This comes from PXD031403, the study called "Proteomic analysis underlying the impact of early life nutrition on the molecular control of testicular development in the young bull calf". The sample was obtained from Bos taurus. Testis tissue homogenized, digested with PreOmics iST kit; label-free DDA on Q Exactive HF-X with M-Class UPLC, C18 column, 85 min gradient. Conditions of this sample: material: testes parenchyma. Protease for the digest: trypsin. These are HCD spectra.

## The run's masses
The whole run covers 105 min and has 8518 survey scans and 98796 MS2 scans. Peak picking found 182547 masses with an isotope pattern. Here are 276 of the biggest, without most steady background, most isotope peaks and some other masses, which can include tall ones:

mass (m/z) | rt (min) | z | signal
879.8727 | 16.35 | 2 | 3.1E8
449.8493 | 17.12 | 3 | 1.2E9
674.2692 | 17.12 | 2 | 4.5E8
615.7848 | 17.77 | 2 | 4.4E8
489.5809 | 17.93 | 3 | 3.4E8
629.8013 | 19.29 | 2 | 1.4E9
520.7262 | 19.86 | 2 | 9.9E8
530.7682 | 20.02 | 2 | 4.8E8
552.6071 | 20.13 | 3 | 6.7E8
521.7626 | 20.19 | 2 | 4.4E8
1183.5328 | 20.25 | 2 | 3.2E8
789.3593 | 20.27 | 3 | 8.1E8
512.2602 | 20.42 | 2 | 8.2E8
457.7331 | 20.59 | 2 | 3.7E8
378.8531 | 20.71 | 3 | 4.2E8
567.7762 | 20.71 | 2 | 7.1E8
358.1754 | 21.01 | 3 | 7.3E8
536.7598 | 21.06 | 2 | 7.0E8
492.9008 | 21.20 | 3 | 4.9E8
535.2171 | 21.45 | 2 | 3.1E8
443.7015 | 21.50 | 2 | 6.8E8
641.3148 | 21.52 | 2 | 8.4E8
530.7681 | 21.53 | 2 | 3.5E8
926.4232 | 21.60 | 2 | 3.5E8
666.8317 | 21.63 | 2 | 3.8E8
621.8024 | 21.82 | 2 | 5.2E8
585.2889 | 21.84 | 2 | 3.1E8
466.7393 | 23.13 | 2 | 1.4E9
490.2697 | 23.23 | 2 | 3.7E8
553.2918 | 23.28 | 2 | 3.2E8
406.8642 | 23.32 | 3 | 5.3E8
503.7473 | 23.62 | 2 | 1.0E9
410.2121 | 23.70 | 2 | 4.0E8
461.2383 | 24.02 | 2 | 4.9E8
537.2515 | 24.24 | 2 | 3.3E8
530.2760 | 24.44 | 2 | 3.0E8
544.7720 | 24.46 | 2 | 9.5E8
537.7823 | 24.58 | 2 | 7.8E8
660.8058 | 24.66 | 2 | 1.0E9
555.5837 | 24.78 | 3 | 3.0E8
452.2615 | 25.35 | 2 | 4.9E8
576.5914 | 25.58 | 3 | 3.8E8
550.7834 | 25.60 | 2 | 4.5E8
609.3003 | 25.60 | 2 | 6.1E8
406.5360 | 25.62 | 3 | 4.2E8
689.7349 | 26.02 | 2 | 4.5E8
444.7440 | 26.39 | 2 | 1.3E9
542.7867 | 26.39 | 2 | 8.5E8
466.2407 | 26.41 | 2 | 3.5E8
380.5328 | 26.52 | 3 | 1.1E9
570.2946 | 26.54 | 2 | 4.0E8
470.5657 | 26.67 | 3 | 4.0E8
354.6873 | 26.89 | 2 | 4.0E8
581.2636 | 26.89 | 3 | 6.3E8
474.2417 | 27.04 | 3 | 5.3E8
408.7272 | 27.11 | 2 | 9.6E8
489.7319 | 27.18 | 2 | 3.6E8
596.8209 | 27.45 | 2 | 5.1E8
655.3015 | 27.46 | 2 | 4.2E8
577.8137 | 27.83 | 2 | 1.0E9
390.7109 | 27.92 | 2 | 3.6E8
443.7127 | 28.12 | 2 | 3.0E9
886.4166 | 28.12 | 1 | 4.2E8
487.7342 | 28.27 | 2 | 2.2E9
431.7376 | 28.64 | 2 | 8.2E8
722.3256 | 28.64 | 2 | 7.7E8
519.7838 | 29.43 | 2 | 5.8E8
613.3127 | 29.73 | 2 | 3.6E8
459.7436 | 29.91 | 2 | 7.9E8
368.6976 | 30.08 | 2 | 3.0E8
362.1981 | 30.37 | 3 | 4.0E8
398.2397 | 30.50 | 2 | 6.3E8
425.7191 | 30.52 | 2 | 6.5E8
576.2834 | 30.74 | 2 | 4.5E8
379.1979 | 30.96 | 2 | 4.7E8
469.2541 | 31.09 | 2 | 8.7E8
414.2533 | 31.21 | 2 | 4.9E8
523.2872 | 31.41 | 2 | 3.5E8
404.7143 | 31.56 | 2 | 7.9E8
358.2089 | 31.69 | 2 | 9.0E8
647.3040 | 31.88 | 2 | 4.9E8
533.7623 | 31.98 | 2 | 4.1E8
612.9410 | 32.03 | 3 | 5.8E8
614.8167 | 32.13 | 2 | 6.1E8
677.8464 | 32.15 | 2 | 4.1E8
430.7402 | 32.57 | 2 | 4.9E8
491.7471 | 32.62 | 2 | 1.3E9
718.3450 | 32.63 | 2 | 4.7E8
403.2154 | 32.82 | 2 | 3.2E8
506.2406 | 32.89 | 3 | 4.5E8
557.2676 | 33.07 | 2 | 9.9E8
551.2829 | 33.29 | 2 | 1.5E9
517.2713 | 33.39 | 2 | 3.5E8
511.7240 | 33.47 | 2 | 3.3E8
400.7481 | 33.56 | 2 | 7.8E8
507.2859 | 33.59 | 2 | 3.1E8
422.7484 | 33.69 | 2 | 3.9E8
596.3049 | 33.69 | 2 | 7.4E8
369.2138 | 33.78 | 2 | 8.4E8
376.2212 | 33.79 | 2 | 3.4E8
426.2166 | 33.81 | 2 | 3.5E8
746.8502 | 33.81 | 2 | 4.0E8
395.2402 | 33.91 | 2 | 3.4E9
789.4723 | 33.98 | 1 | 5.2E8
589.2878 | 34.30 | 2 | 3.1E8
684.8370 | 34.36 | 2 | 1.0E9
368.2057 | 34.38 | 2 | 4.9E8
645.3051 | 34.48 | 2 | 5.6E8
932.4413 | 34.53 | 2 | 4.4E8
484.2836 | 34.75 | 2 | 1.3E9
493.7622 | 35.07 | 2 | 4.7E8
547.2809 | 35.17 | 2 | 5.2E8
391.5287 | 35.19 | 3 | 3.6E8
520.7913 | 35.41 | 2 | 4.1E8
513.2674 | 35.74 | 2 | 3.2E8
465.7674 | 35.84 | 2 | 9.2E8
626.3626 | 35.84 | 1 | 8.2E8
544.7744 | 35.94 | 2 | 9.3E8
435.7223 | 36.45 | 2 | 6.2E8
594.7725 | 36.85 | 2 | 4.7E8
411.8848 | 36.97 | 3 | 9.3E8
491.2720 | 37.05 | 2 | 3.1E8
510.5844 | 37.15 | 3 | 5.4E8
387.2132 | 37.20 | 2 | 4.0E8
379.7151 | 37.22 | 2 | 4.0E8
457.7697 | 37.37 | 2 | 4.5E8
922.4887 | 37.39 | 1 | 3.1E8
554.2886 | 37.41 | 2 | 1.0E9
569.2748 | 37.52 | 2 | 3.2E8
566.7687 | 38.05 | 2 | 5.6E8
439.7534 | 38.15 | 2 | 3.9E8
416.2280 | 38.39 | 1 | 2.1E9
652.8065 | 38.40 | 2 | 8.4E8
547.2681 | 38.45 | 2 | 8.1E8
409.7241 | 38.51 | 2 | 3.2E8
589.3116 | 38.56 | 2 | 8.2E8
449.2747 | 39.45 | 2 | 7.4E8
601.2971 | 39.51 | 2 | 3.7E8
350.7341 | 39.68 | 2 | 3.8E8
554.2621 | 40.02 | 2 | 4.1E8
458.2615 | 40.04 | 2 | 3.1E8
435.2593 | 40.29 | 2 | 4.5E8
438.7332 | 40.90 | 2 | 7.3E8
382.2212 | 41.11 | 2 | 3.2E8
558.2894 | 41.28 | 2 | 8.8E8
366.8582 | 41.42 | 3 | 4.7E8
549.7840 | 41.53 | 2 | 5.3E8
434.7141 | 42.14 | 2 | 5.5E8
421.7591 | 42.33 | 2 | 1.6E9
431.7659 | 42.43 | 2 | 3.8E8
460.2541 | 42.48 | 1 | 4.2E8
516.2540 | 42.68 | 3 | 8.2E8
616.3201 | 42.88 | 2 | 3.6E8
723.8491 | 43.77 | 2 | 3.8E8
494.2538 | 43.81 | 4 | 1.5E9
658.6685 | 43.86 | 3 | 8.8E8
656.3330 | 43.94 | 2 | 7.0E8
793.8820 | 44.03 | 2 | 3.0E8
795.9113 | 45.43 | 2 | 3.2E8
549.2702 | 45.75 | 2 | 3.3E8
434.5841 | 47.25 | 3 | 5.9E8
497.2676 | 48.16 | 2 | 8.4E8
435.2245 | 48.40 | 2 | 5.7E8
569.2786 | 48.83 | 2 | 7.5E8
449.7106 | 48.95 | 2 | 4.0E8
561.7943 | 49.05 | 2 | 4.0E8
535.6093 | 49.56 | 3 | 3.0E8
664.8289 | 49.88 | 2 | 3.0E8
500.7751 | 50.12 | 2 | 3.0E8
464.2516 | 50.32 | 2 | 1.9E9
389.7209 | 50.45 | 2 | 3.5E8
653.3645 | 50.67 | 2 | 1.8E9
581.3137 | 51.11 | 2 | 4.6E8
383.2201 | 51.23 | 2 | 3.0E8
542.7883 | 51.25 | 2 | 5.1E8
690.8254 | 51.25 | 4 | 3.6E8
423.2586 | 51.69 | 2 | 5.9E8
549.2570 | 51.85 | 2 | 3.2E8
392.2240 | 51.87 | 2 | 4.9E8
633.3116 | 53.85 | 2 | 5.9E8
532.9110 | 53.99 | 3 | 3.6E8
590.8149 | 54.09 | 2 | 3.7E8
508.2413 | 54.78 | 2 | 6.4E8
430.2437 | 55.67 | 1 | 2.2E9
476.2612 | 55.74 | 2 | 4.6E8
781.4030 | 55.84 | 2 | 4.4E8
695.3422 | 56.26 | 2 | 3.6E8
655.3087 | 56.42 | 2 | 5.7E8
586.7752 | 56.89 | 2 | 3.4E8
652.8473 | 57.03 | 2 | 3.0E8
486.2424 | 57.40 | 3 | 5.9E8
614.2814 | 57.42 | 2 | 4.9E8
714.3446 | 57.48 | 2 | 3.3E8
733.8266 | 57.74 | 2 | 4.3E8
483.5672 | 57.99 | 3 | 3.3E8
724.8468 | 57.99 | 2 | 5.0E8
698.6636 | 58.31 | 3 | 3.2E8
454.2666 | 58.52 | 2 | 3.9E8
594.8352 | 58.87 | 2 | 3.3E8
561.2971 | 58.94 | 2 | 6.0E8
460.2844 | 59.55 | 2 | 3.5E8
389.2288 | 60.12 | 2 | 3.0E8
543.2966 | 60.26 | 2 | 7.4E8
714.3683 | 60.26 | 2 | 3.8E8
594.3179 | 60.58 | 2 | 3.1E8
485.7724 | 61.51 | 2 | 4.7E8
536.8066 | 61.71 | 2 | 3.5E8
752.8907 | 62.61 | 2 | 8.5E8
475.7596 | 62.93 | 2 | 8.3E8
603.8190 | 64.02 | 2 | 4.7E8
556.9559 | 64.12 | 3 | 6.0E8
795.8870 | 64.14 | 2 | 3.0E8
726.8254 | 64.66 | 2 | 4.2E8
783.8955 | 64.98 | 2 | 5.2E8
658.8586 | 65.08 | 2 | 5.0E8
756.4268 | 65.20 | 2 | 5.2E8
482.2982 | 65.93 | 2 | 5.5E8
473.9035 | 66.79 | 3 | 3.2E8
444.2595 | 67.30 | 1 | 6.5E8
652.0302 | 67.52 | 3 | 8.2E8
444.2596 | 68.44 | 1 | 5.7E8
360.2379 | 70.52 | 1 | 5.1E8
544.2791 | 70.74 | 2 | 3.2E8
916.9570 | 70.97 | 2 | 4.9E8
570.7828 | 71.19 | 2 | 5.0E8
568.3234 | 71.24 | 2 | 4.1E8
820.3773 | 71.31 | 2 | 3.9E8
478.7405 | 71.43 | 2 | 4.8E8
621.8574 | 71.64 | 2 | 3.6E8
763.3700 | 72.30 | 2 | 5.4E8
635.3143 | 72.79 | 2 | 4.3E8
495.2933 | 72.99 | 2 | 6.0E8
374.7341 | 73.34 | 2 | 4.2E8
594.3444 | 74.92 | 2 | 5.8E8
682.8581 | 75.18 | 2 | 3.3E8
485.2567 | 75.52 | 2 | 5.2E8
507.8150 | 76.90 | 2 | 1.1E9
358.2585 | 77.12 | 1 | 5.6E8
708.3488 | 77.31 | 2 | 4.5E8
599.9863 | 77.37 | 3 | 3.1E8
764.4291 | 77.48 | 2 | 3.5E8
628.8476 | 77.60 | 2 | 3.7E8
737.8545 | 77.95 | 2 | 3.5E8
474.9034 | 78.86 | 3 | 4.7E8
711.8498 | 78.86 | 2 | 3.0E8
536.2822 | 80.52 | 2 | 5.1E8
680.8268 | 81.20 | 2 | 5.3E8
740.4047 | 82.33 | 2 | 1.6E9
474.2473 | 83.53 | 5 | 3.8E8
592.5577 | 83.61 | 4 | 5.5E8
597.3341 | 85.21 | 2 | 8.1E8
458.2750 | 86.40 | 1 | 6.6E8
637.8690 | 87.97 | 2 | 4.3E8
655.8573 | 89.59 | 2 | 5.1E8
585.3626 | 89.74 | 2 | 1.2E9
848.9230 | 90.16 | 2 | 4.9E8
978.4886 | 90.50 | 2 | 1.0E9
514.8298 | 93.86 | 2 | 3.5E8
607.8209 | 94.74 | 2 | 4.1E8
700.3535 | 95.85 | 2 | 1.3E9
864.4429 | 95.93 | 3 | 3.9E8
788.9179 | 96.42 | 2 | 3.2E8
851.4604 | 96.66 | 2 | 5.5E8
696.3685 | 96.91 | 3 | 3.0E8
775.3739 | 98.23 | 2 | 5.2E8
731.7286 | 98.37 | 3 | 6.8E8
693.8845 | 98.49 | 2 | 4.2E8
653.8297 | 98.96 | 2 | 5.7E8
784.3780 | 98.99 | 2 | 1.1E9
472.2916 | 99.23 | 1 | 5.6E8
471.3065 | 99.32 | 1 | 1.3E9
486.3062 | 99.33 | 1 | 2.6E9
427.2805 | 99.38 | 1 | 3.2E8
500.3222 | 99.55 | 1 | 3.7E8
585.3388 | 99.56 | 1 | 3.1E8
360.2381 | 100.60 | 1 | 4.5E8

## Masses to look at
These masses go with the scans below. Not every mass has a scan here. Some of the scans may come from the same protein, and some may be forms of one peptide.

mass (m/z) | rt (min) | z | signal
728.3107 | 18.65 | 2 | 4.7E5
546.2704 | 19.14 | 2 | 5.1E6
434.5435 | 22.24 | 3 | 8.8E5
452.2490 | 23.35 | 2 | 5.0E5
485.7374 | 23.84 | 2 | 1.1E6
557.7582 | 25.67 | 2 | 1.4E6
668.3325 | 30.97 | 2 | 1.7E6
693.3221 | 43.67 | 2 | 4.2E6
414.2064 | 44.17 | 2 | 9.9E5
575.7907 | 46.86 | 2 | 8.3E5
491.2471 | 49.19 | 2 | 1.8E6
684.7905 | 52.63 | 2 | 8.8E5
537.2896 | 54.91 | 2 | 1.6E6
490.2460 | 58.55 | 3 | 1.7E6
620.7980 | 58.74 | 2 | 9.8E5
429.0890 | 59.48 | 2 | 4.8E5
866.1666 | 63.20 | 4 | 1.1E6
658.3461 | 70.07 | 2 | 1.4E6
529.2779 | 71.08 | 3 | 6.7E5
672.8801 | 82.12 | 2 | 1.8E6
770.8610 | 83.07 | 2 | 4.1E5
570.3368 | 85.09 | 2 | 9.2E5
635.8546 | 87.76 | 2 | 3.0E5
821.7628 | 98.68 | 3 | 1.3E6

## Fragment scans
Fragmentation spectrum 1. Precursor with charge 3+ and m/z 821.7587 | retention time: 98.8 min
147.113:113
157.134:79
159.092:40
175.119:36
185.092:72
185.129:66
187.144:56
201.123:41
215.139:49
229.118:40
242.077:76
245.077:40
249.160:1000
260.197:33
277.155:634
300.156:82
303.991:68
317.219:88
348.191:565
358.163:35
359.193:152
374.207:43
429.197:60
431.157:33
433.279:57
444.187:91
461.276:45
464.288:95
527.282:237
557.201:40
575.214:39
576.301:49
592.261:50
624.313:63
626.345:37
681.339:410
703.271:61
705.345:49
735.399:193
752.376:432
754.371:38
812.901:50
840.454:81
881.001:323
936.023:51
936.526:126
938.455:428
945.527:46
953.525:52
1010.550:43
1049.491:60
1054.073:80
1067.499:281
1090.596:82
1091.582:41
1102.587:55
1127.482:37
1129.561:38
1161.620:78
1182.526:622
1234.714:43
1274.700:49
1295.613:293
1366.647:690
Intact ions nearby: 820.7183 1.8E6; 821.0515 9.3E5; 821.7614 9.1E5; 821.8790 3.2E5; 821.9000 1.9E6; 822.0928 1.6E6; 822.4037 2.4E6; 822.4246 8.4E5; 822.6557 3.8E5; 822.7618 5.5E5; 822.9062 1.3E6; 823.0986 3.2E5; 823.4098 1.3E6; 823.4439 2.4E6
Annotation: 147.11 (y1 +K) | 359.19 (y3 +PD) | 527.28 (y5 +PA) | 626.35 (y6 +V) | 840.45 (y8 +DV) | 953.53 (y9 +I) | 1090.60 (y10 +H) | 1161.62 (y11 +A) | 1274.70 (y12 +L) | 881.00 (y16++) | 1010.55 (y18++ +MQ) | 1054.07 (y19++ +S) | 1102.59 (y20++ +P) | 735.40 (y20+++) | 575.21 (b6) | 703.27 (b7 +Q) | 936.02 (y17-H2O++) | 936.53 (y17-NH3++) | 242.08 (b3-H2O) | 557.20 (b6-H2O)
Possible peptides:
1. GSDPSMQPYILLAHIDVVPAPDK, 0.99
Apparently also in the isolation window: YIALDEWAGC[+57.0215]FGIK [z=2] - 260.20 (y2) | 277.16 (b2) | 317.22 (y3) | 348.19 (b3) | 461.28 (b4) | 464.29 (y4) | 576.30 (b5) | 624.31 (y5) | 681.34 (y6) | 705.35 (b6) | 752.38 (y7) | 938.46 (y8) | 1067.50 (y9) | 1182.53 (y10) | 1295.61 (y11) | 1366.65 (y12)

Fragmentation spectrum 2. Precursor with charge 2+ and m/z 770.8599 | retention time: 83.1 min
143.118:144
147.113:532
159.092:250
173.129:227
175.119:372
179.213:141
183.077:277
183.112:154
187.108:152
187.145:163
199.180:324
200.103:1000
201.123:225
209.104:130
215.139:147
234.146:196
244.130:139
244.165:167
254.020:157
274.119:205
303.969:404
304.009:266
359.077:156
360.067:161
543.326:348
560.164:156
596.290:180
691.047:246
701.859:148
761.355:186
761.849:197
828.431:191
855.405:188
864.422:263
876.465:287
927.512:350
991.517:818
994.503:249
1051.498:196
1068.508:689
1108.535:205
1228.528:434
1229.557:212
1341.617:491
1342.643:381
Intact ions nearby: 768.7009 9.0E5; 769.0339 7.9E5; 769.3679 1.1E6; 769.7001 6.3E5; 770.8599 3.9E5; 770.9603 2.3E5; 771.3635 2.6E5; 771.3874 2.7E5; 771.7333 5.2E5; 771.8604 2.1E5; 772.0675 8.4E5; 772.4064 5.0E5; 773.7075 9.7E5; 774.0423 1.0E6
Annotation: 147.11 (y1 +K) | 234.15 (y2 +S) | 864.42 (y7) | 1068.51 (y9 +GF) | 1228.53 (y10 +C[+57.0215]) | 1341.62 (y11 +L) | 200.10 (b2 +AQ) | 183.08 (b2-NH3) | 761.85 (prec-H2O++)
Possible peptides:
1. AQLC[+57.0215]GFLEQMESK, 0.99

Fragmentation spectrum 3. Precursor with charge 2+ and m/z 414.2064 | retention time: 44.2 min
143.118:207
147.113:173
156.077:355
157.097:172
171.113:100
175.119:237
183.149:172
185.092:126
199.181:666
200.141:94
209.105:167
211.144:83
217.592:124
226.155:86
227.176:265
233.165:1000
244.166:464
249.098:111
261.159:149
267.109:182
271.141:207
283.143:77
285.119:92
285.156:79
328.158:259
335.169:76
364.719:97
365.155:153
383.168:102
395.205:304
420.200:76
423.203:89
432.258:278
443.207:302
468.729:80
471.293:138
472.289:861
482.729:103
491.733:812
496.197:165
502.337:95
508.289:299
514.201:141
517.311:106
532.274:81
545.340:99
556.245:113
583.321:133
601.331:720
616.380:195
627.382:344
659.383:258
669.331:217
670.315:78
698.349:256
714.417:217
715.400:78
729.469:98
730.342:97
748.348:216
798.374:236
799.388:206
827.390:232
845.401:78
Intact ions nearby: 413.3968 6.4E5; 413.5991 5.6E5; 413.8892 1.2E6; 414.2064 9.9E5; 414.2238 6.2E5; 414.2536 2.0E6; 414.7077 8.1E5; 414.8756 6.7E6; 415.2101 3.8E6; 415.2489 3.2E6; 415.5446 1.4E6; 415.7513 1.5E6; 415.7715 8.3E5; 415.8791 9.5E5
Annotation: 175.12 (y1 +R) | 395.21 (y3 +YG) | 508.29 (y4 +I)
Possible peptides:
1. DGFIYGR, 0.85

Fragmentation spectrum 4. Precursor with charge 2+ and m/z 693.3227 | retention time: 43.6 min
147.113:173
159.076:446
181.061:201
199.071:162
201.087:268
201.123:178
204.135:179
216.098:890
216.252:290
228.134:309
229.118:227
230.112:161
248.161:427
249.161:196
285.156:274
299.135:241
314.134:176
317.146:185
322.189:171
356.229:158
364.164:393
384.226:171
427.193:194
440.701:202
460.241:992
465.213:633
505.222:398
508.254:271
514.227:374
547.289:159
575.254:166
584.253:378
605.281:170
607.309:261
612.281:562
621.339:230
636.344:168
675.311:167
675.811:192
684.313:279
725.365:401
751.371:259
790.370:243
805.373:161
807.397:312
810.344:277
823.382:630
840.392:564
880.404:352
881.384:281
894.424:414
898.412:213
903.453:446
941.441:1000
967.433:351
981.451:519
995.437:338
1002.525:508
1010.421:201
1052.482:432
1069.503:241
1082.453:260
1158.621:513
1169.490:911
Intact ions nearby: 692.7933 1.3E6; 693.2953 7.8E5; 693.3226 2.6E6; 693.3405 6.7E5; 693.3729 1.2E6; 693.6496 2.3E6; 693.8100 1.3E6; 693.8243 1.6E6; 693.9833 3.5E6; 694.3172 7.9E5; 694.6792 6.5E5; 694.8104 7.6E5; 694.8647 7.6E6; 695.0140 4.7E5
Annotation: 147.11 (y1 +K) | 204.14 (y2 +G) | 364.16 (y3 +C[+57.0215]) | 465.21 (y4 +T) | 612.28 (y5 +F) | 725.37 (y6 +L) | 840.39 (y7 +D) | 941.44 (y8 +T) | 1069.50 (y9 +Q) | 159.08 (b2 +TG) | 216.10 (b3 +G) | 317.15 (b4 +T) | 1052.48 (y9-NH3) | 605.28 (y11-H2O++) | 299.14 (b4-H2O) | 427.19 (b5-H2O) | 684.31 (prec-H2O++)
Possible peptides:
1. TGGTQTDLFTC[+57.0215]GK, 0.99
Apparently also in the isolation window: VQGVVLQDGSEVR [z=2] - 228.13 (b2) | 285.16 (b3) | 384.23 (b4) | 790.37 (y7) | 903.45 (y8) | 1002.53 (y9)

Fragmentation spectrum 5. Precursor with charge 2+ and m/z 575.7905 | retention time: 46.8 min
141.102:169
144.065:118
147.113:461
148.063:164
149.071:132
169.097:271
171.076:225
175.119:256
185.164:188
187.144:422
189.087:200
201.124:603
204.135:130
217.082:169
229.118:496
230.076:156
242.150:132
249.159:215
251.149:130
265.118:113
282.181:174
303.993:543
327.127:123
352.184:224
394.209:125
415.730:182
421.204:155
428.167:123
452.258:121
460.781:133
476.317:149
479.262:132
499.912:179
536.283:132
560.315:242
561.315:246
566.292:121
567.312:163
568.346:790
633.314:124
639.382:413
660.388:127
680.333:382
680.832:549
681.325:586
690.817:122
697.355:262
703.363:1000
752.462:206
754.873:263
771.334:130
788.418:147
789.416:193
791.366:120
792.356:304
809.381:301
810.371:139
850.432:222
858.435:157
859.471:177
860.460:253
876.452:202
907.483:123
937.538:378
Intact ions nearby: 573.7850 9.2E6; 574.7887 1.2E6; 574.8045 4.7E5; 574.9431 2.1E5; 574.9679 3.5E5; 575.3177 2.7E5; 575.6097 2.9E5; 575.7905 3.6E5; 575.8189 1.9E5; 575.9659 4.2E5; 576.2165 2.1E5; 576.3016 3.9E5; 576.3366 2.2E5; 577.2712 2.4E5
Annotation: 147.11 (y1 +K) | 681.33 (y6) | 809.38 (y7 +Q) | 229.12 (b2 +DL) | 791.37 (y7-H2O) | 792.36 (y7-NH3) | 452.26 (b4-H2O) | 201.12 (a2)
Possible peptides:
1. DLIQGAENYK, 0.90

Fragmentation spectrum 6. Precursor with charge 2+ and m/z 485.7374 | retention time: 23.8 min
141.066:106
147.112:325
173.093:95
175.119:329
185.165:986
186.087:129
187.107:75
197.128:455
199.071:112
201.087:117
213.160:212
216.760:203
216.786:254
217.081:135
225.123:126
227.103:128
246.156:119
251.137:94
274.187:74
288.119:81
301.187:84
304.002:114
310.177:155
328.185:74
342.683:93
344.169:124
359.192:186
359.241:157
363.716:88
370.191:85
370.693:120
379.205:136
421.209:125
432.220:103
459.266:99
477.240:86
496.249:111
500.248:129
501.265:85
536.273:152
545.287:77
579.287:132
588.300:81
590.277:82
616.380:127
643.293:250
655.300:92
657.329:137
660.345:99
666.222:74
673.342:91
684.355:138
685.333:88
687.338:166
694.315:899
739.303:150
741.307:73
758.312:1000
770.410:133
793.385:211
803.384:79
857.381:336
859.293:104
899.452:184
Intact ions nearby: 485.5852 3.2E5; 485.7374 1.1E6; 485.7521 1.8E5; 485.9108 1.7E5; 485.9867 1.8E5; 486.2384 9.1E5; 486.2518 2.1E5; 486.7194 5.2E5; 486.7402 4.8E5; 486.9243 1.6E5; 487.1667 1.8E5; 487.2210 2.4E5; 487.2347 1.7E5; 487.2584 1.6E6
Annotation: 175.12 (y1 +R) | 246.16 (y2 +A) | 496.25 (y4 +SY) | 643.29 (y5 +M[+15.9949]) | 758.31 (y6 +D) | 857.38 (y7 +V) | 213.16 (b2 +IV) | 328.19 (b3 +D) | 579.29 (y5-CH4SO) | 694.32 (y6-CH4SO) | 793.39 (y7-CH4SO) | 310.18 (b3-H2O) | 185.17 (a2)
Possible peptides:
1. IVDM[+15.9949]SYAR, 0.99

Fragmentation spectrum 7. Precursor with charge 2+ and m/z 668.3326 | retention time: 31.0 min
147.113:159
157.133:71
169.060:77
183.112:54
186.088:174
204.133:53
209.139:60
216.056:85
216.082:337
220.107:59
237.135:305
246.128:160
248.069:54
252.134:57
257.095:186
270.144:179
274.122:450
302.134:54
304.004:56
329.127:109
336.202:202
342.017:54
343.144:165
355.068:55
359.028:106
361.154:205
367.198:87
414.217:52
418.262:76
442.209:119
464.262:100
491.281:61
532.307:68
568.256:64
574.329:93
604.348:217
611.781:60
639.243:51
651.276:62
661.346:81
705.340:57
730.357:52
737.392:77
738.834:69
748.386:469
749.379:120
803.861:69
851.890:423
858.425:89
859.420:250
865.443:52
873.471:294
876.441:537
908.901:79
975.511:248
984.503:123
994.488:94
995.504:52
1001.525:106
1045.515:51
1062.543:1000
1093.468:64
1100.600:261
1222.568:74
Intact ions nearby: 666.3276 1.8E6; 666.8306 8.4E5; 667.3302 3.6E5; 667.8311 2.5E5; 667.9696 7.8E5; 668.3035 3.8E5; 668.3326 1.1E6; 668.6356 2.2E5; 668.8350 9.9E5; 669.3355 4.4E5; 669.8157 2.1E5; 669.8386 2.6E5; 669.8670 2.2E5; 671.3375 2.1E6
Annotation: 147.11 (y1 +K) | 418.26 (y4 +SAL) | 532.31 (y5 +N) | 661.35 (y6 +E) | 748.39 (y7 +S) | 876.44 (y8 +Q) | 975.51 (y9 +V) | 1062.54 (y10 +S) | 1222.57 (y11 +C[+57.0215]) | 611.78 (y11++) | 274.12 (b2 +LC[+57.0215]) | 361.15 (b3 +S) | 858.43 (y8-H2O) | 859.42 (y8-NH3) | 1045.52 (y10-NH3) | 343.14 (b3-H2O) | 442.21 (b4-H2O) | 246.13 (a2) | 248.07 (int(C[+57.0215]S))
Possible peptides:
1. LC[+57.0215]SVQSENSALK, 0.99
Apparently also in the isolation window: VHVQPAVDTSGVK [z=2] - 237.14 (b2) | 336.20 (b3) | 464.26 (b4) | 491.28 (y5) | 873.47 (y9) | 1001.53 (y10) | 1100.60 (y11)

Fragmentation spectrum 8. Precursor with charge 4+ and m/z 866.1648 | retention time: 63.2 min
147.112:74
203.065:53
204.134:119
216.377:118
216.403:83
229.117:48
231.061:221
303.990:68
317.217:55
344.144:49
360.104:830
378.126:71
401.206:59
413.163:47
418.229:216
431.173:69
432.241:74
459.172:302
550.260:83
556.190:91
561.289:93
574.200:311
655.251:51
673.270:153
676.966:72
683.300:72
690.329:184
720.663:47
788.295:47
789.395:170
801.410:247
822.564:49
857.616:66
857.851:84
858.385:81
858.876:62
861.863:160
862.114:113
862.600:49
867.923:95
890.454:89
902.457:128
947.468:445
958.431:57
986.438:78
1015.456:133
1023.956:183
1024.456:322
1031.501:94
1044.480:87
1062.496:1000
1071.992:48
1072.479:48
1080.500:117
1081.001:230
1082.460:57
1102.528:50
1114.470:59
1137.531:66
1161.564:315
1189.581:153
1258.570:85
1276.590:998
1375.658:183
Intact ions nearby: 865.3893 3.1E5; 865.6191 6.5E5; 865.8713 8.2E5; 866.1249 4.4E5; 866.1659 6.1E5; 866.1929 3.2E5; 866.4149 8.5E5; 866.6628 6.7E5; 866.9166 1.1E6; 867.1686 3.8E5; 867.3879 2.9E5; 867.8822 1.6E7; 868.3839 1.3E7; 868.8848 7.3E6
Annotation: 147.11 (y1 +K) | 418.23 (y4 +PSS) | 801.41 (y8) | 401.21 (y8++) | 902.46 (y9 +T) | 1031.50 (y10 +E) | 1102.53 (y11 +A) | 1189.58 (y12 +S) | 1023.96 (b18++) | 1080.50 (b19++ +I) | 720.66 (b19+++) | 958.43 (b17-NH3++) | 1015.46 (b18-NH3++) | 1071.99 (b19-NH3++) | 1024.46 (b18++ isotope) | 1081.00 (b19++ isotope)
Possible peptides:
1. EQFMENHHPVHSATSISNIISAETPNTAPSSK, 0.90

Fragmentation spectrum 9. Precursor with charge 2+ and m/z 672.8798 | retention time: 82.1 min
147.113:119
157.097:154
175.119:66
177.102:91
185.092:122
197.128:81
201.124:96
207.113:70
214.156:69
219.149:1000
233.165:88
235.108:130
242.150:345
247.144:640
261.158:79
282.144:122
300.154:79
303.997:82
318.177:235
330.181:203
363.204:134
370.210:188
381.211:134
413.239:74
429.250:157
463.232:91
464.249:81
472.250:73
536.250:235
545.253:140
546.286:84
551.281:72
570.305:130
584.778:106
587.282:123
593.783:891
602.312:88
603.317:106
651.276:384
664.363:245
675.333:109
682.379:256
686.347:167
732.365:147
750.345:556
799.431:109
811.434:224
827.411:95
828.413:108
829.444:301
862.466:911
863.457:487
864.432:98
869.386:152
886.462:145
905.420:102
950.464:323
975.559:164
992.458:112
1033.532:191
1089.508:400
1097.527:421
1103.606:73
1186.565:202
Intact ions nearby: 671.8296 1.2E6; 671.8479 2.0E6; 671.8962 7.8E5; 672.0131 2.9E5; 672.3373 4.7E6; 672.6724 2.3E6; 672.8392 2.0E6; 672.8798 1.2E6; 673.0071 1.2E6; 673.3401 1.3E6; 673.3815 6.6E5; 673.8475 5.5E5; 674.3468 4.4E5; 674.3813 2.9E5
Annotation: 147.11 (y1 +K) | 664.36 (y6) | 862.47 (y8 +PT) | 975.56 (y9 +I) | 1103.61 (y10 +Q) | 242.15 (b3 +GAI) | 370.21 (b4 +Q) | 214.16 (a3)
Possible peptides:
1. GAIQIPTVSFSPK, 0.90

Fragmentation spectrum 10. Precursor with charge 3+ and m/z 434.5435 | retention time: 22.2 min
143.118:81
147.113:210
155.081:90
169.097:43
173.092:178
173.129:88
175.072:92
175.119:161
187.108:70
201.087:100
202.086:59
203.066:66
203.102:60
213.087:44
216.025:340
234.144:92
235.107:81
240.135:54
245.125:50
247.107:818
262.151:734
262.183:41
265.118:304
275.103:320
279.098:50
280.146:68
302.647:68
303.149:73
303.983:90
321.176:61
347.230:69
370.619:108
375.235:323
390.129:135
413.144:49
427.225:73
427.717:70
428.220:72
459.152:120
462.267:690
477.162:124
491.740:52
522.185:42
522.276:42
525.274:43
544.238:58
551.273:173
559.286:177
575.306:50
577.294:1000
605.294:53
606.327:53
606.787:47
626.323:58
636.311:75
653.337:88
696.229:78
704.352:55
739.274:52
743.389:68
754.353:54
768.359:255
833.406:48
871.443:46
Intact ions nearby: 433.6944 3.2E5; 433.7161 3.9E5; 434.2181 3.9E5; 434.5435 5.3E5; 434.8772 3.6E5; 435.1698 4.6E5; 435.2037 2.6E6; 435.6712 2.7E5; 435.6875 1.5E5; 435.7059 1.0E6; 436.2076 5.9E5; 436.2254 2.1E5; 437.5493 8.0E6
Annotation: 147.11 (y1 +K) | 347.23 (y3 +SL) | 606.33 (y5 +C[+57.0215]V) | 743.39 (y6 +H) | 871.44 (y7 +Q) | 551.27 (y9++ +TE) | 201.09 (b2 +AE) | 427.23 (y7-H2O++) | 427.72 (y7-NH3++) | 491.74 (y8-H2O++) | 606.79 (y10-H2O++) | 173.09 (a2) | 428.22 (y7-NH3++ isotope)
Possible peptides:
1. AETEQHC[+57.0215]VSLK, 0.90

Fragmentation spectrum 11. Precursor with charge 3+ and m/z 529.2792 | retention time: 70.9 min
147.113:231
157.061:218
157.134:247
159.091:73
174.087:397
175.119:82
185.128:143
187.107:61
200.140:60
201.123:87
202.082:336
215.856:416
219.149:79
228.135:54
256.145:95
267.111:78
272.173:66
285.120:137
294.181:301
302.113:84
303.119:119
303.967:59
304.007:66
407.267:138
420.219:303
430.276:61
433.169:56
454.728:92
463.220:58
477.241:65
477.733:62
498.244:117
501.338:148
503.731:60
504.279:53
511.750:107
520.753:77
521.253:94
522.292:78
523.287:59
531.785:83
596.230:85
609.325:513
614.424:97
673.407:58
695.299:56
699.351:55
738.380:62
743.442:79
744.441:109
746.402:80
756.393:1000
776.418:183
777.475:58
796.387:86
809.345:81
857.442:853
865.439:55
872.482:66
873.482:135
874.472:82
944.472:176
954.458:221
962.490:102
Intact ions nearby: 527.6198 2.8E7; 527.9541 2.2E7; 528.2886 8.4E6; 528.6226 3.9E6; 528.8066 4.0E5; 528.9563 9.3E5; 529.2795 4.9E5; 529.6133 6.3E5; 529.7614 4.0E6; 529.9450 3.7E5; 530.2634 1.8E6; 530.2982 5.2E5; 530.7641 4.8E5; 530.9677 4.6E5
Annotation: 147.11 (y1 +K) | 501.34 (y4 +IQL) | 614.42 (y5 +L) | 777.48 (y6 +Y) | 267.11 (b2 +EH) | 596.23 (b5 +EAE) | 695.30 (b6 +V) | 809.35 (b7 +N)
Possible peptides:
1. EHEAEVNYLIQLK, 0.90
Apparently also in the isolation window: NSTFSDIFK [z=2] - 202.08 (b2) | 294.18 (y2) | 407.27 (y3) | 522.29 (y4) | 609.33 (y5) | 756.39 (y6) | 857.44 (y7) | 944.47 (y8)

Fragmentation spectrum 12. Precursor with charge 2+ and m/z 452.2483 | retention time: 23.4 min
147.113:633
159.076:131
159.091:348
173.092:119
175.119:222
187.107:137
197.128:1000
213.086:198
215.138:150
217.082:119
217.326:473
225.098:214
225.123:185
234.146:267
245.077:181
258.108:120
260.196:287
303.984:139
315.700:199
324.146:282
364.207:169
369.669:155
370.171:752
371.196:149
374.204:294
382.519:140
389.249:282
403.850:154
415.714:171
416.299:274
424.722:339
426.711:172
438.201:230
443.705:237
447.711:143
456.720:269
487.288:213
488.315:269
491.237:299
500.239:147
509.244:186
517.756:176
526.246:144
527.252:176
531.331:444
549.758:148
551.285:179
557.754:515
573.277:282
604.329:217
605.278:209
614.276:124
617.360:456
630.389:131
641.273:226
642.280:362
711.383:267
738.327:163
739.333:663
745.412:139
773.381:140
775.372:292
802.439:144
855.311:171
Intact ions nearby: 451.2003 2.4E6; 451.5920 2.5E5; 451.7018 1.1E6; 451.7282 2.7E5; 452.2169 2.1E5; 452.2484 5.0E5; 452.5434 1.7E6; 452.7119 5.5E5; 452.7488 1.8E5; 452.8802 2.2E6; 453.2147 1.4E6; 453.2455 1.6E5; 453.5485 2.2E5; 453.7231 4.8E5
Annotation: 175.12 (y1 +R) | 389.25 (y3 +LT) | 488.32 (y4 +V) | 617.36 (y5 +E) | 745.41 (y6 +Q) | 802.44 (y7 +G) | 159.08 (b2 +TG) | 364.21 (y6-H2O++)
Possible peptides:
1. TGQEVLTR, 0.90

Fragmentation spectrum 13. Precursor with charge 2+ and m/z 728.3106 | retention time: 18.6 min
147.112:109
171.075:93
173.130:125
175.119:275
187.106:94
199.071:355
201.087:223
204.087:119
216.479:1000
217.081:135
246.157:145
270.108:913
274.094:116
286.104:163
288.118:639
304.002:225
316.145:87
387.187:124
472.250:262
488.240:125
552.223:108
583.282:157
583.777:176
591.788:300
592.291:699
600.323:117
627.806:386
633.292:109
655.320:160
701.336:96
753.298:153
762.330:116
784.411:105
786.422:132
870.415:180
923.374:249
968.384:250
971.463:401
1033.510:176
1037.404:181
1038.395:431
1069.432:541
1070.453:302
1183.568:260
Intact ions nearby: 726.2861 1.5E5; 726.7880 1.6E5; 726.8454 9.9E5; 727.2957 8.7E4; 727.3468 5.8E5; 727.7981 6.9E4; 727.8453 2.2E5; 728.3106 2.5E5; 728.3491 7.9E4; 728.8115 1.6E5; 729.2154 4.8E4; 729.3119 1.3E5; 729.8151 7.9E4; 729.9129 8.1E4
Annotation: 175.12 (y1 +R) | 246.16 (y2 +A) | 472.25 (y4 +PE) | 753.30 (y6 +NS[+79.9663]) | 968.38 (y8 +SQ) | 1069.43 (y9 +T) | 217.08 (b2 +DT) | 288.12 (b3 +A) | 387.19 (b4 +V) | 488.24 (b5 +T) | 655.32 (y6-H3PO4) | 870.42 (y8-H3PO4) | 971.46 (y9-H3PO4) | 199.07 (b2-H2O) | 270.11 (b3-H2O) | 201.09 (int(EA))
Possible peptides:
1. DTAVTSQNS[+79.9663]PEAR, 0.95

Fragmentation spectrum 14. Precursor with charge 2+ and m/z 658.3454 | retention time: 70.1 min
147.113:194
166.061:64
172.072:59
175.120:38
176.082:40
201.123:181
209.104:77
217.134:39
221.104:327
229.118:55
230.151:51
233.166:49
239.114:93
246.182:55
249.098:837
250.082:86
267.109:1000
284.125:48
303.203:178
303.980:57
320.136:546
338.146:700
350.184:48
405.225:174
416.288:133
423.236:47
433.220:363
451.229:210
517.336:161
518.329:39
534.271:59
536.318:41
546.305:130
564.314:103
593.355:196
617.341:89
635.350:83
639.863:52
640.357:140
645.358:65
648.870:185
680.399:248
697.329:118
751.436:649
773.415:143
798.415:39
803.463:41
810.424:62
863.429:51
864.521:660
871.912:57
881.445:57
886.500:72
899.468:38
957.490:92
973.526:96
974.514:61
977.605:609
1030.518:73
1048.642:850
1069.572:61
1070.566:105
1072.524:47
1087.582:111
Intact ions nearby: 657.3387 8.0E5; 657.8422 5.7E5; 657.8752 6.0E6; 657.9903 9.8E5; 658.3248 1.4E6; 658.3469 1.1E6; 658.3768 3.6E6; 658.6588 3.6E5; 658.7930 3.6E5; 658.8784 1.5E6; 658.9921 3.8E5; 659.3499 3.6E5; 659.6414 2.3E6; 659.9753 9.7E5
Annotation: 175.12 (y1 +R) | 645.36 (y5) | 773.42 (y6 +Q) | 886.50 (y7 +L) | 973.53 (y8 +S) | 1087.58 (y9 +N) | 229.12 (b2 +DI) | 1069.57 (y9-H2O) | 201.12 (a2)
Possible peptides:
1. DINSLQEELVR, 0.90
Apparently also in the isolation window: EHALLAYTLGVK [z=2] - 147.11 (y1) | 246.18 (y2) | 267.11 (b2) | 303.20 (y3) | 338.15 (b3) | 416.29 (y4) | 451.23 (b4) | 517.34 (y5) | 564.31 (b5) | 635.35 (b6) | 680.40 (y6) | 751.44 (y7) | 798.42 (b7) | 864.52 (y8) | 899.47 (b8) | 977.61 (y9) | 1048.64 (y10)

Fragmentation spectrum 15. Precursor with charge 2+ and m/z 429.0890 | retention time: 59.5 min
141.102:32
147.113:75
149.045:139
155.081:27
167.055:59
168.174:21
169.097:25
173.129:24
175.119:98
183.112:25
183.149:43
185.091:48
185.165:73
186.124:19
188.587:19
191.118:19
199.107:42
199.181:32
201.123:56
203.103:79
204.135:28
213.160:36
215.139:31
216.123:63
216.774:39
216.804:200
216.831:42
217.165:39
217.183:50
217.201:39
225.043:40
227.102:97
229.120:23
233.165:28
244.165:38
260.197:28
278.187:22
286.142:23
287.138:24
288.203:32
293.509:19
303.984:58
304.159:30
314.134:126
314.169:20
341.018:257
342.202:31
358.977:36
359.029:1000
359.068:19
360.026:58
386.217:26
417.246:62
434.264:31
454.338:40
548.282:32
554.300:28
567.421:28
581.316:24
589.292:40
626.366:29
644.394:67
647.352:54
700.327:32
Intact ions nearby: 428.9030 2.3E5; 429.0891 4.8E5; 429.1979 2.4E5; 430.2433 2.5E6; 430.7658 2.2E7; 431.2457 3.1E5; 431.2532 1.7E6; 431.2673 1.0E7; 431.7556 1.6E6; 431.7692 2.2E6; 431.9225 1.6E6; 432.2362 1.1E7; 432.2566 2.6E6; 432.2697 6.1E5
Annotation: -
Possible peptides: no reliable match

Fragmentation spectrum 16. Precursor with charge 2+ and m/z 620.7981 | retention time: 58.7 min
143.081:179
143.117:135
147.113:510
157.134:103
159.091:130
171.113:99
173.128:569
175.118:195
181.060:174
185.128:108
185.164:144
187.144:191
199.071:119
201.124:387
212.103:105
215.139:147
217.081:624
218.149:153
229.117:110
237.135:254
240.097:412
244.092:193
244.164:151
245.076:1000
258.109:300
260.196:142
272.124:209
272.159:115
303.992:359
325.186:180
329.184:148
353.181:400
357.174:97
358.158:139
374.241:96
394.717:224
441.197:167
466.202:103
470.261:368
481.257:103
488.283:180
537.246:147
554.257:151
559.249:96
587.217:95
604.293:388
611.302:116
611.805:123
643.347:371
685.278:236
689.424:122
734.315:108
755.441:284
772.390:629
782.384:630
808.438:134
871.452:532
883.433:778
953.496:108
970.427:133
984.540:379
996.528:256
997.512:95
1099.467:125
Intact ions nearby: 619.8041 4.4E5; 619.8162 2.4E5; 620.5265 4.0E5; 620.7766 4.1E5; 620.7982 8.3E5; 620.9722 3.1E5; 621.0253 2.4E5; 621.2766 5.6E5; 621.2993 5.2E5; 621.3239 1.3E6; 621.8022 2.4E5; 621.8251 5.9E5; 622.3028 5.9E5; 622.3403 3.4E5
Annotation: 147.11 (y1 +K) | 260.20 (y2 +L) | 374.24 (y3 +N) | 488.28 (y4 +N) | 782.38 (y6 +YM) | 883.43 (y7 +T) | 245.08 (b2 +DE) | 358.16 (b3 +L) | 441.20 (b4-H2O) | 217.08 (a2)
Possible peptides:
1. DELTYMNNLK, 0.99
Apparently also in the isolation window: EQIVEGYYLK [z=2] - 258.11 (b2) | 470.26 (b4) | 643.35 (y5) | 772.39 (y6) | 871.45 (y7) | 984.54 (y8)

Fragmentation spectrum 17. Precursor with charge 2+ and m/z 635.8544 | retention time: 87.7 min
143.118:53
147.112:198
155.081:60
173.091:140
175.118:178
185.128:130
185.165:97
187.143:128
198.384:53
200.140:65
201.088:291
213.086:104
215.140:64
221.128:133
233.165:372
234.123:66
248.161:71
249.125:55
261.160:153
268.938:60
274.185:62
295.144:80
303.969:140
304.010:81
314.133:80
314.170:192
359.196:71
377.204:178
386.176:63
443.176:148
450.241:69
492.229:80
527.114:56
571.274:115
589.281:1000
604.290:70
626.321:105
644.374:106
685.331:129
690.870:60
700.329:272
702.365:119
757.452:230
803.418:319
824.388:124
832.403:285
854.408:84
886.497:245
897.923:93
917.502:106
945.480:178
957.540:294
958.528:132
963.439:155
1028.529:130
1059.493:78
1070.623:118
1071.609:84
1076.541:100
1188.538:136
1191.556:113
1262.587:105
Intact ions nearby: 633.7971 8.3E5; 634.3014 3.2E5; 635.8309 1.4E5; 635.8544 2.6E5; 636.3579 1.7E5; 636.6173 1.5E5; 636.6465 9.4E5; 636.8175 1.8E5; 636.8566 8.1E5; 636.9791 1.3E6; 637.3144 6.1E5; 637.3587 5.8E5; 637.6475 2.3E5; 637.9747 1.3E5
Annotation: 175.12 (y1 +R) | 274.19 (y2 +V) | 644.37 (y5 +EQL) | 757.45 (y6 +L) | 886.50 (y7 +E) | 957.54 (y8 +A) | 1070.62 (y9 +L) | 201.09 (b2 +AE) | 314.17 (b3 +L) | 173.09 (a2)
Possible peptides:
1. AELAELEQLVR, 0.99
Apparently also in the isolation window: LFTFHADIC[+57.0215]TLPDTEK [z=3] - 147.11 (y1) | 261.16 (b2) | 377.20 (y3) | 492.23 (y4) | 589.28 (y5) | 702.37 (y6) | 803.42 (y7) | 832.40 (b7) | 945.48 (b8) | 963.44 (y8) | 1191.56 (y10) | 1262.59 (y11)

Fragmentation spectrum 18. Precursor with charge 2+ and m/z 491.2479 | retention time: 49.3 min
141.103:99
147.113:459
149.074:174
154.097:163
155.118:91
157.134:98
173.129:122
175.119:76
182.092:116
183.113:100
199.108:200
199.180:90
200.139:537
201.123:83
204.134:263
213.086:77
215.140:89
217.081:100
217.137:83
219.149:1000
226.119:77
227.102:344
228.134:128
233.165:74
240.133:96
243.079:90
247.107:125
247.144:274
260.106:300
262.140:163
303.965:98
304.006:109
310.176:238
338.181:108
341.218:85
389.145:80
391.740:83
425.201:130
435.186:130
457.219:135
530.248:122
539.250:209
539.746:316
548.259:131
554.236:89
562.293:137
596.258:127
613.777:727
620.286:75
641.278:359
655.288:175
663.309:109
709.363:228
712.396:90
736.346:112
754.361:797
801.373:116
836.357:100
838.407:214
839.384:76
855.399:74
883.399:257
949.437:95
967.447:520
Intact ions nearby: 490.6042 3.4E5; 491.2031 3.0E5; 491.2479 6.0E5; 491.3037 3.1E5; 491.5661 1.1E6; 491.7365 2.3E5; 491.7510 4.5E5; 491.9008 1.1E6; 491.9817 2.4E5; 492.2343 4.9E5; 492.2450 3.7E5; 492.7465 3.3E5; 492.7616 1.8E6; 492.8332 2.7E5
Annotation: 147.11 (y1 +K) | 262.14 (y2 +D) | 425.20 (y3 +Y) | 641.28 (y5 +SE) | 754.36 (y6 +L) | 228.13 (b2 +NL) | 341.22 (b3 +L) | 736.35 (y6-H2O) | 200.14 (a2)
Possible peptides:
1. NLLSEYDK, 0.99
Apparently also in the isolation window: FVMQEEFSRDGK [z=3] - 204.13 (y2) | 247.14 (b2) | 562.29 (y5) | 709.36 (y6) | 838.41 (y7) | 967.45 (y8)

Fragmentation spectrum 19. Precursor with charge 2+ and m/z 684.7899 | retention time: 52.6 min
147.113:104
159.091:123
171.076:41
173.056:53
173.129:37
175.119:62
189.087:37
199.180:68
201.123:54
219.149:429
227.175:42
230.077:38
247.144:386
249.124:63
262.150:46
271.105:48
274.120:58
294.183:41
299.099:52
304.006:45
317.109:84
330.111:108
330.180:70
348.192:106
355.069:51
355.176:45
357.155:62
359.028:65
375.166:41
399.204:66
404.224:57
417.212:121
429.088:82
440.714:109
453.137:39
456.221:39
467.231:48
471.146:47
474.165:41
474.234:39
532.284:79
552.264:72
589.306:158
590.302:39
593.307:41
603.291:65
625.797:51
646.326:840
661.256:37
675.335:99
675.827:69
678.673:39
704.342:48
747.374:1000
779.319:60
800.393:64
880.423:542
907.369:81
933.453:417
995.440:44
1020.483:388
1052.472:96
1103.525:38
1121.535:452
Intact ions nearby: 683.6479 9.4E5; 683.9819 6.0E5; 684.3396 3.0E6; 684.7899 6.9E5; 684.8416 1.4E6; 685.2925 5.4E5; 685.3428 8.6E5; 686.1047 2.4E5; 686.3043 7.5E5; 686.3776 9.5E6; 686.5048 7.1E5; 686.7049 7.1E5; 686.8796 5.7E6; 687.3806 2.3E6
Annotation: 147.11 (y1 +K) | 294.18 (y2 +F) | 880.42 (y7) | 440.71 (y7++) | 1052.47 (y9 +GD) | 173.06 (b2 +GD) | 230.08 (b3 +G) | 317.11 (b4 +S) | 299.10 (b4-H2O) | 471.15 (b6-H2O)
Possible peptides:
1. GDGSGDPC[+57.0215]TDLFK, 0.99
Apparently also in the isolation window: VFTSWTGGGAAASR [z=2] - 175.12 (y1) | 247.14 (b2) | 262.15 (y2) | 348.19 (b3) | 404.22 (y4) | 532.28 (y6) | 589.31 (y7) | 646.33 (y8) | 747.37 (y9) | 933.45 (y10) | 1020.48 (y11) | 1121.54 (y12)

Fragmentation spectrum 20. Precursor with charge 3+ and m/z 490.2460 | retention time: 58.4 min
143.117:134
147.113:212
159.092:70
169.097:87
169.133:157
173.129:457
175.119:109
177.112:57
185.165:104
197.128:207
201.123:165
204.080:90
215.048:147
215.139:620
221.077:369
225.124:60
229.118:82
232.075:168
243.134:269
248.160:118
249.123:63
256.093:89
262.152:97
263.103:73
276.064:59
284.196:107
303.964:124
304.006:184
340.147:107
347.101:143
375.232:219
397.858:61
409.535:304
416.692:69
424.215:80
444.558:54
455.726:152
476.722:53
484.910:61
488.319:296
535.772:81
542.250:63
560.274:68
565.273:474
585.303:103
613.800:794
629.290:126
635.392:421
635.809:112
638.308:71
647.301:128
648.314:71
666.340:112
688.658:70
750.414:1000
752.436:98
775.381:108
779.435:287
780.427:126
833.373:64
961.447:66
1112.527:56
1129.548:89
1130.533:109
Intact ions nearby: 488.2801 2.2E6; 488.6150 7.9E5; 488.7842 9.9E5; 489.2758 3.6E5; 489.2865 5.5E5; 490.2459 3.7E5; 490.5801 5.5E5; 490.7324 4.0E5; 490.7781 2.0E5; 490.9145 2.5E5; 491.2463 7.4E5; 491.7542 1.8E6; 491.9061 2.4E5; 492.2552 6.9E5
Annotation: 147.11 (y1 +K) | 248.16 (y2 +T) | 638.31 (y5 +NEF) | 961.45 (y7 +WH) | 1129.55 (y9 +PA) | 565.27 (y9++) | 613.80 (y10++ +P) | 409.54 (y10+++) | 243.13 (b2 +LE) | 225.12 (b2-H2O) | 215.14 (a2) | 159.09 (immonium W)
Possible peptides:
1. LEPPAWHNEFTK, 0.99
Apparently also in the isolation window: AC[+57.0215]DFLLSR [z=2] - 175.12 (y1) | 232.08 (b2) | 262.15 (y2) | 347.10 (b3) | 375.23 (y3) | 488.32 (y4) | 750.41 (y6)

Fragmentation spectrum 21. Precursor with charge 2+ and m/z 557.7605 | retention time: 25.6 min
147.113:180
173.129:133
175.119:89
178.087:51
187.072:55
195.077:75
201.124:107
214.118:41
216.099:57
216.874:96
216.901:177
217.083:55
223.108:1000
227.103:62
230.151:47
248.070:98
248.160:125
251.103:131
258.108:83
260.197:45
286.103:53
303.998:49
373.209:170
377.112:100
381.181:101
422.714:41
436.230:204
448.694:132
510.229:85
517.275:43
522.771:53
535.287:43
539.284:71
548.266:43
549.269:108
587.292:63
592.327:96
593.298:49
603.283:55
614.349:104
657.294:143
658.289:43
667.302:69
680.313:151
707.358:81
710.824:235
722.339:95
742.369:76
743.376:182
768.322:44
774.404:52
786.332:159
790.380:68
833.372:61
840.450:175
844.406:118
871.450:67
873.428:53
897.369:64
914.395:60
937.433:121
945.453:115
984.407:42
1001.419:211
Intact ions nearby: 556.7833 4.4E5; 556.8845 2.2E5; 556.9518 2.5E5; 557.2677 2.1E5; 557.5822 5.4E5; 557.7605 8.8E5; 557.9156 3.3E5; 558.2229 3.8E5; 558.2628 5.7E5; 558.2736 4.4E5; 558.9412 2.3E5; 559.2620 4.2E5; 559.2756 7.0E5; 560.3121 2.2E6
Annotation: 147.11 (y1 +K) | 381.18 (y3 +SM[+15.9949]) | 510.23 (y4 +E) | 657.29 (y5 +F) | 786.33 (y6 +E) | 914.40 (y7 +Q) | 1001.42 (y8 +S) | 201.12 (b2 +IS) | 230.15 (y2-CH4SO) | 593.30 (y5-CH4SO) | 722.34 (y6-CH4SO) | 768.32 (y6-H2O) | 897.37 (y7-NH3) | 448.69 (y7-H2O++) | 937.43 (y8-CH4SO) | 984.41 (y8-NH3) | 173.13 (a2)
Possible peptides:
1. ISQEFESM[+15.9949]K, 0.99

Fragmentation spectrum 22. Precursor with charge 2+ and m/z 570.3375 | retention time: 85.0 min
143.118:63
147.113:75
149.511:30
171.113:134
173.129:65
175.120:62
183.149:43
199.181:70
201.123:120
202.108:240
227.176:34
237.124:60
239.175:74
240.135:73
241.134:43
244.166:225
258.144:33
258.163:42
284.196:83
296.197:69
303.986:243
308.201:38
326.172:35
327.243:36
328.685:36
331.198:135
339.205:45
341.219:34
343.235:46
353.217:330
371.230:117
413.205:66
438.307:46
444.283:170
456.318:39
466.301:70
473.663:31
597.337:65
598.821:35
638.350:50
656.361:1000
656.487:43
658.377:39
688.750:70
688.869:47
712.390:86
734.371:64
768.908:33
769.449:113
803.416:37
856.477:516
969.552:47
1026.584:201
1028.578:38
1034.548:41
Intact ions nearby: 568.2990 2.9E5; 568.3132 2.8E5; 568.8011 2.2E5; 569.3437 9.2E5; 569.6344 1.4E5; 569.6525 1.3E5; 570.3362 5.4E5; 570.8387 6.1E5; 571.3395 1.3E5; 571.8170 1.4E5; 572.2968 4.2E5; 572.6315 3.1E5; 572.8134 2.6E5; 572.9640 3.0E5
Annotation: 147.11 (y1 +K) | 244.17 (y2 +P) | 331.20 (y3 +S) | 444.28 (y4 +L) | 656.36 (y6 +PD) | 328.69 (y6++) | 769.45 (y7 +I) | 856.48 (y8 +S) | 1026.58 (y10 +GL) | 171.11 (b2 +LG) | 284.20 (b3 +L) | 371.23 (b4 +S) | 638.35 (y6-H2O) | 353.22 (b4-H2O) | 466.30 (b5-H2O) | 143.12 (a2) | 343.24 (a4) | 173.13 (int(LS-CO)) | 201.12 (int(LS)) | 240.14 (int(GLS-H2O)) | 258.14 (int(GLS)) | 326.17 (int(IPD)) | 413.21 (int(SIPD))
Possible peptides:
1. LGLSIPDLSPK, 0.99

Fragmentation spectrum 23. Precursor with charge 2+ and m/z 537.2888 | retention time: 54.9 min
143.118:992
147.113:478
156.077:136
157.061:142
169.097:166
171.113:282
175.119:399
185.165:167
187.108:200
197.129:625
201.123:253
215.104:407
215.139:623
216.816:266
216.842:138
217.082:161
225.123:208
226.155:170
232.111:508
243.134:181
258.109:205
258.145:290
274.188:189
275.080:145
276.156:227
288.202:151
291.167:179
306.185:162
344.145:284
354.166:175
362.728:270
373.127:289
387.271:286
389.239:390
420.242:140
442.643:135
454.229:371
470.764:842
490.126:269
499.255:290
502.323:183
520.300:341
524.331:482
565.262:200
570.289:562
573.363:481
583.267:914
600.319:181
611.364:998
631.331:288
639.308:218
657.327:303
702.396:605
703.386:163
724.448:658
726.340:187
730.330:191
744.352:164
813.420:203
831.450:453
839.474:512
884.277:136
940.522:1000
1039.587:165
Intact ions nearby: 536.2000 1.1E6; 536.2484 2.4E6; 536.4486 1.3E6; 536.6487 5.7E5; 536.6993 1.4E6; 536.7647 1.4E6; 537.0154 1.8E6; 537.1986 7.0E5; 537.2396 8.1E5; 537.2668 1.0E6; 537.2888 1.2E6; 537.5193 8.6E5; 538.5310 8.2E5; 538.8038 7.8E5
Annotation: 147.11 (y1 +K) | 276.16 (y2 +E) | 389.24 (y3 +L) | 502.32 (y4 +L) | 573.36 (y5 +A) | 702.40 (y6 +E) | 831.45 (y7 +E) | 243.13 (b2 +EL) | 258.15 (y2-H2O) | 225.12 (b2-H2O) | 354.17 (b3-H2O) | 215.14 (a2)
Possible peptides:
1. ELEEALLEK, 0.99

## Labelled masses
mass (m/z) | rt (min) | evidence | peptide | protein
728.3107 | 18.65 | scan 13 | DTAVTSQNS[+79.9663]PEAR | TCEA1
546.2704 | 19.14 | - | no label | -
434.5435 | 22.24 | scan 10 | AETEQHC[+57.0215]VSLK | GCC2
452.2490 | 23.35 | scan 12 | TGQEVLTR | ACAD11
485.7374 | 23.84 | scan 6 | IVDM[+15.9949]SYAR | PTGR3
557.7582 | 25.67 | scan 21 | ISQEFESM[+15.9949]K | GCC2
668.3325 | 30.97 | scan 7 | LC[+57.0215]SVQSENSALK | GCC2
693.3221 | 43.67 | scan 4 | TGGTQTDLFTC[+57.0215]GK | TCEA1 (or a close relative)
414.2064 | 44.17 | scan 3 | DGFIYGR | PM20D1
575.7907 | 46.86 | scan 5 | DLIQGAENYK | GCC2
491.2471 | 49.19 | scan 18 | NLLSEYDK | GCC2
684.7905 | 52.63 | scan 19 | GDGSGDPC[+57.0215]TDLFK | TRIAP1
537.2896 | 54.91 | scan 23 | ELEEALLEK | GCC2
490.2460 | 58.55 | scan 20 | LEPPAWHNEFTK | GCC2
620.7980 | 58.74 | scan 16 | DELTYMNNLK | GCC2
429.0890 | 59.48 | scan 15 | no label | -
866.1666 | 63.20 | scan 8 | EQFMENHHPVHSATSISNIISAETPNTAPSSK | RWDD4
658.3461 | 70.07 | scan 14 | DINSLQEELVR | GCC2
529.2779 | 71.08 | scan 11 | EHEAEVNYLIQLK | GCC2
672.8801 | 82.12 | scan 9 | GAIQIPTVSFSPK | PM20D1
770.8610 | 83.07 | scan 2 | AQLC[+57.0215]GFLEQMESK | GCC2
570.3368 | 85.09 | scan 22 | LGLSIPDLSPK | TMEM65
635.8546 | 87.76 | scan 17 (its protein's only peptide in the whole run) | AELAELEQLVR | TRAF3IP1 (rests on one peptide)
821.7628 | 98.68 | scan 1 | GSDPSMQPYILLAHIDVVPAPDK | PM20D1

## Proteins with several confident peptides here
- Scans 1, 3 and 9: 3 peptides of N-fatty-acyl-amino acid synthase/hydrolase PM20D1 (PM20D1, Q2T9M7). These scans cover residues 57-69, 112-134 and 147-153 of its 503 residues.
- Scans 2, 5, 7, 10, 11, 14, 16, 18, 20, 21 and 23: 11 peptides of GRIP and coiled-coil domain containing 2 (GCC2, E1BB16). These scans cover residues 85-95, 232-242, 264-276, 350-359, 498-506, 755-767, 844-852, 1011-1028, 1411-1422 and 1547-1558 of its 1684 residues.
- Scans 4 and 13: 2 peptides of Transcription elongation factor A protein 1 (TCEA1, Q29RL9). These scans cover residues 92-104 and 253-265 of its 301 residues. 1 of the peptides could also come from a close relative.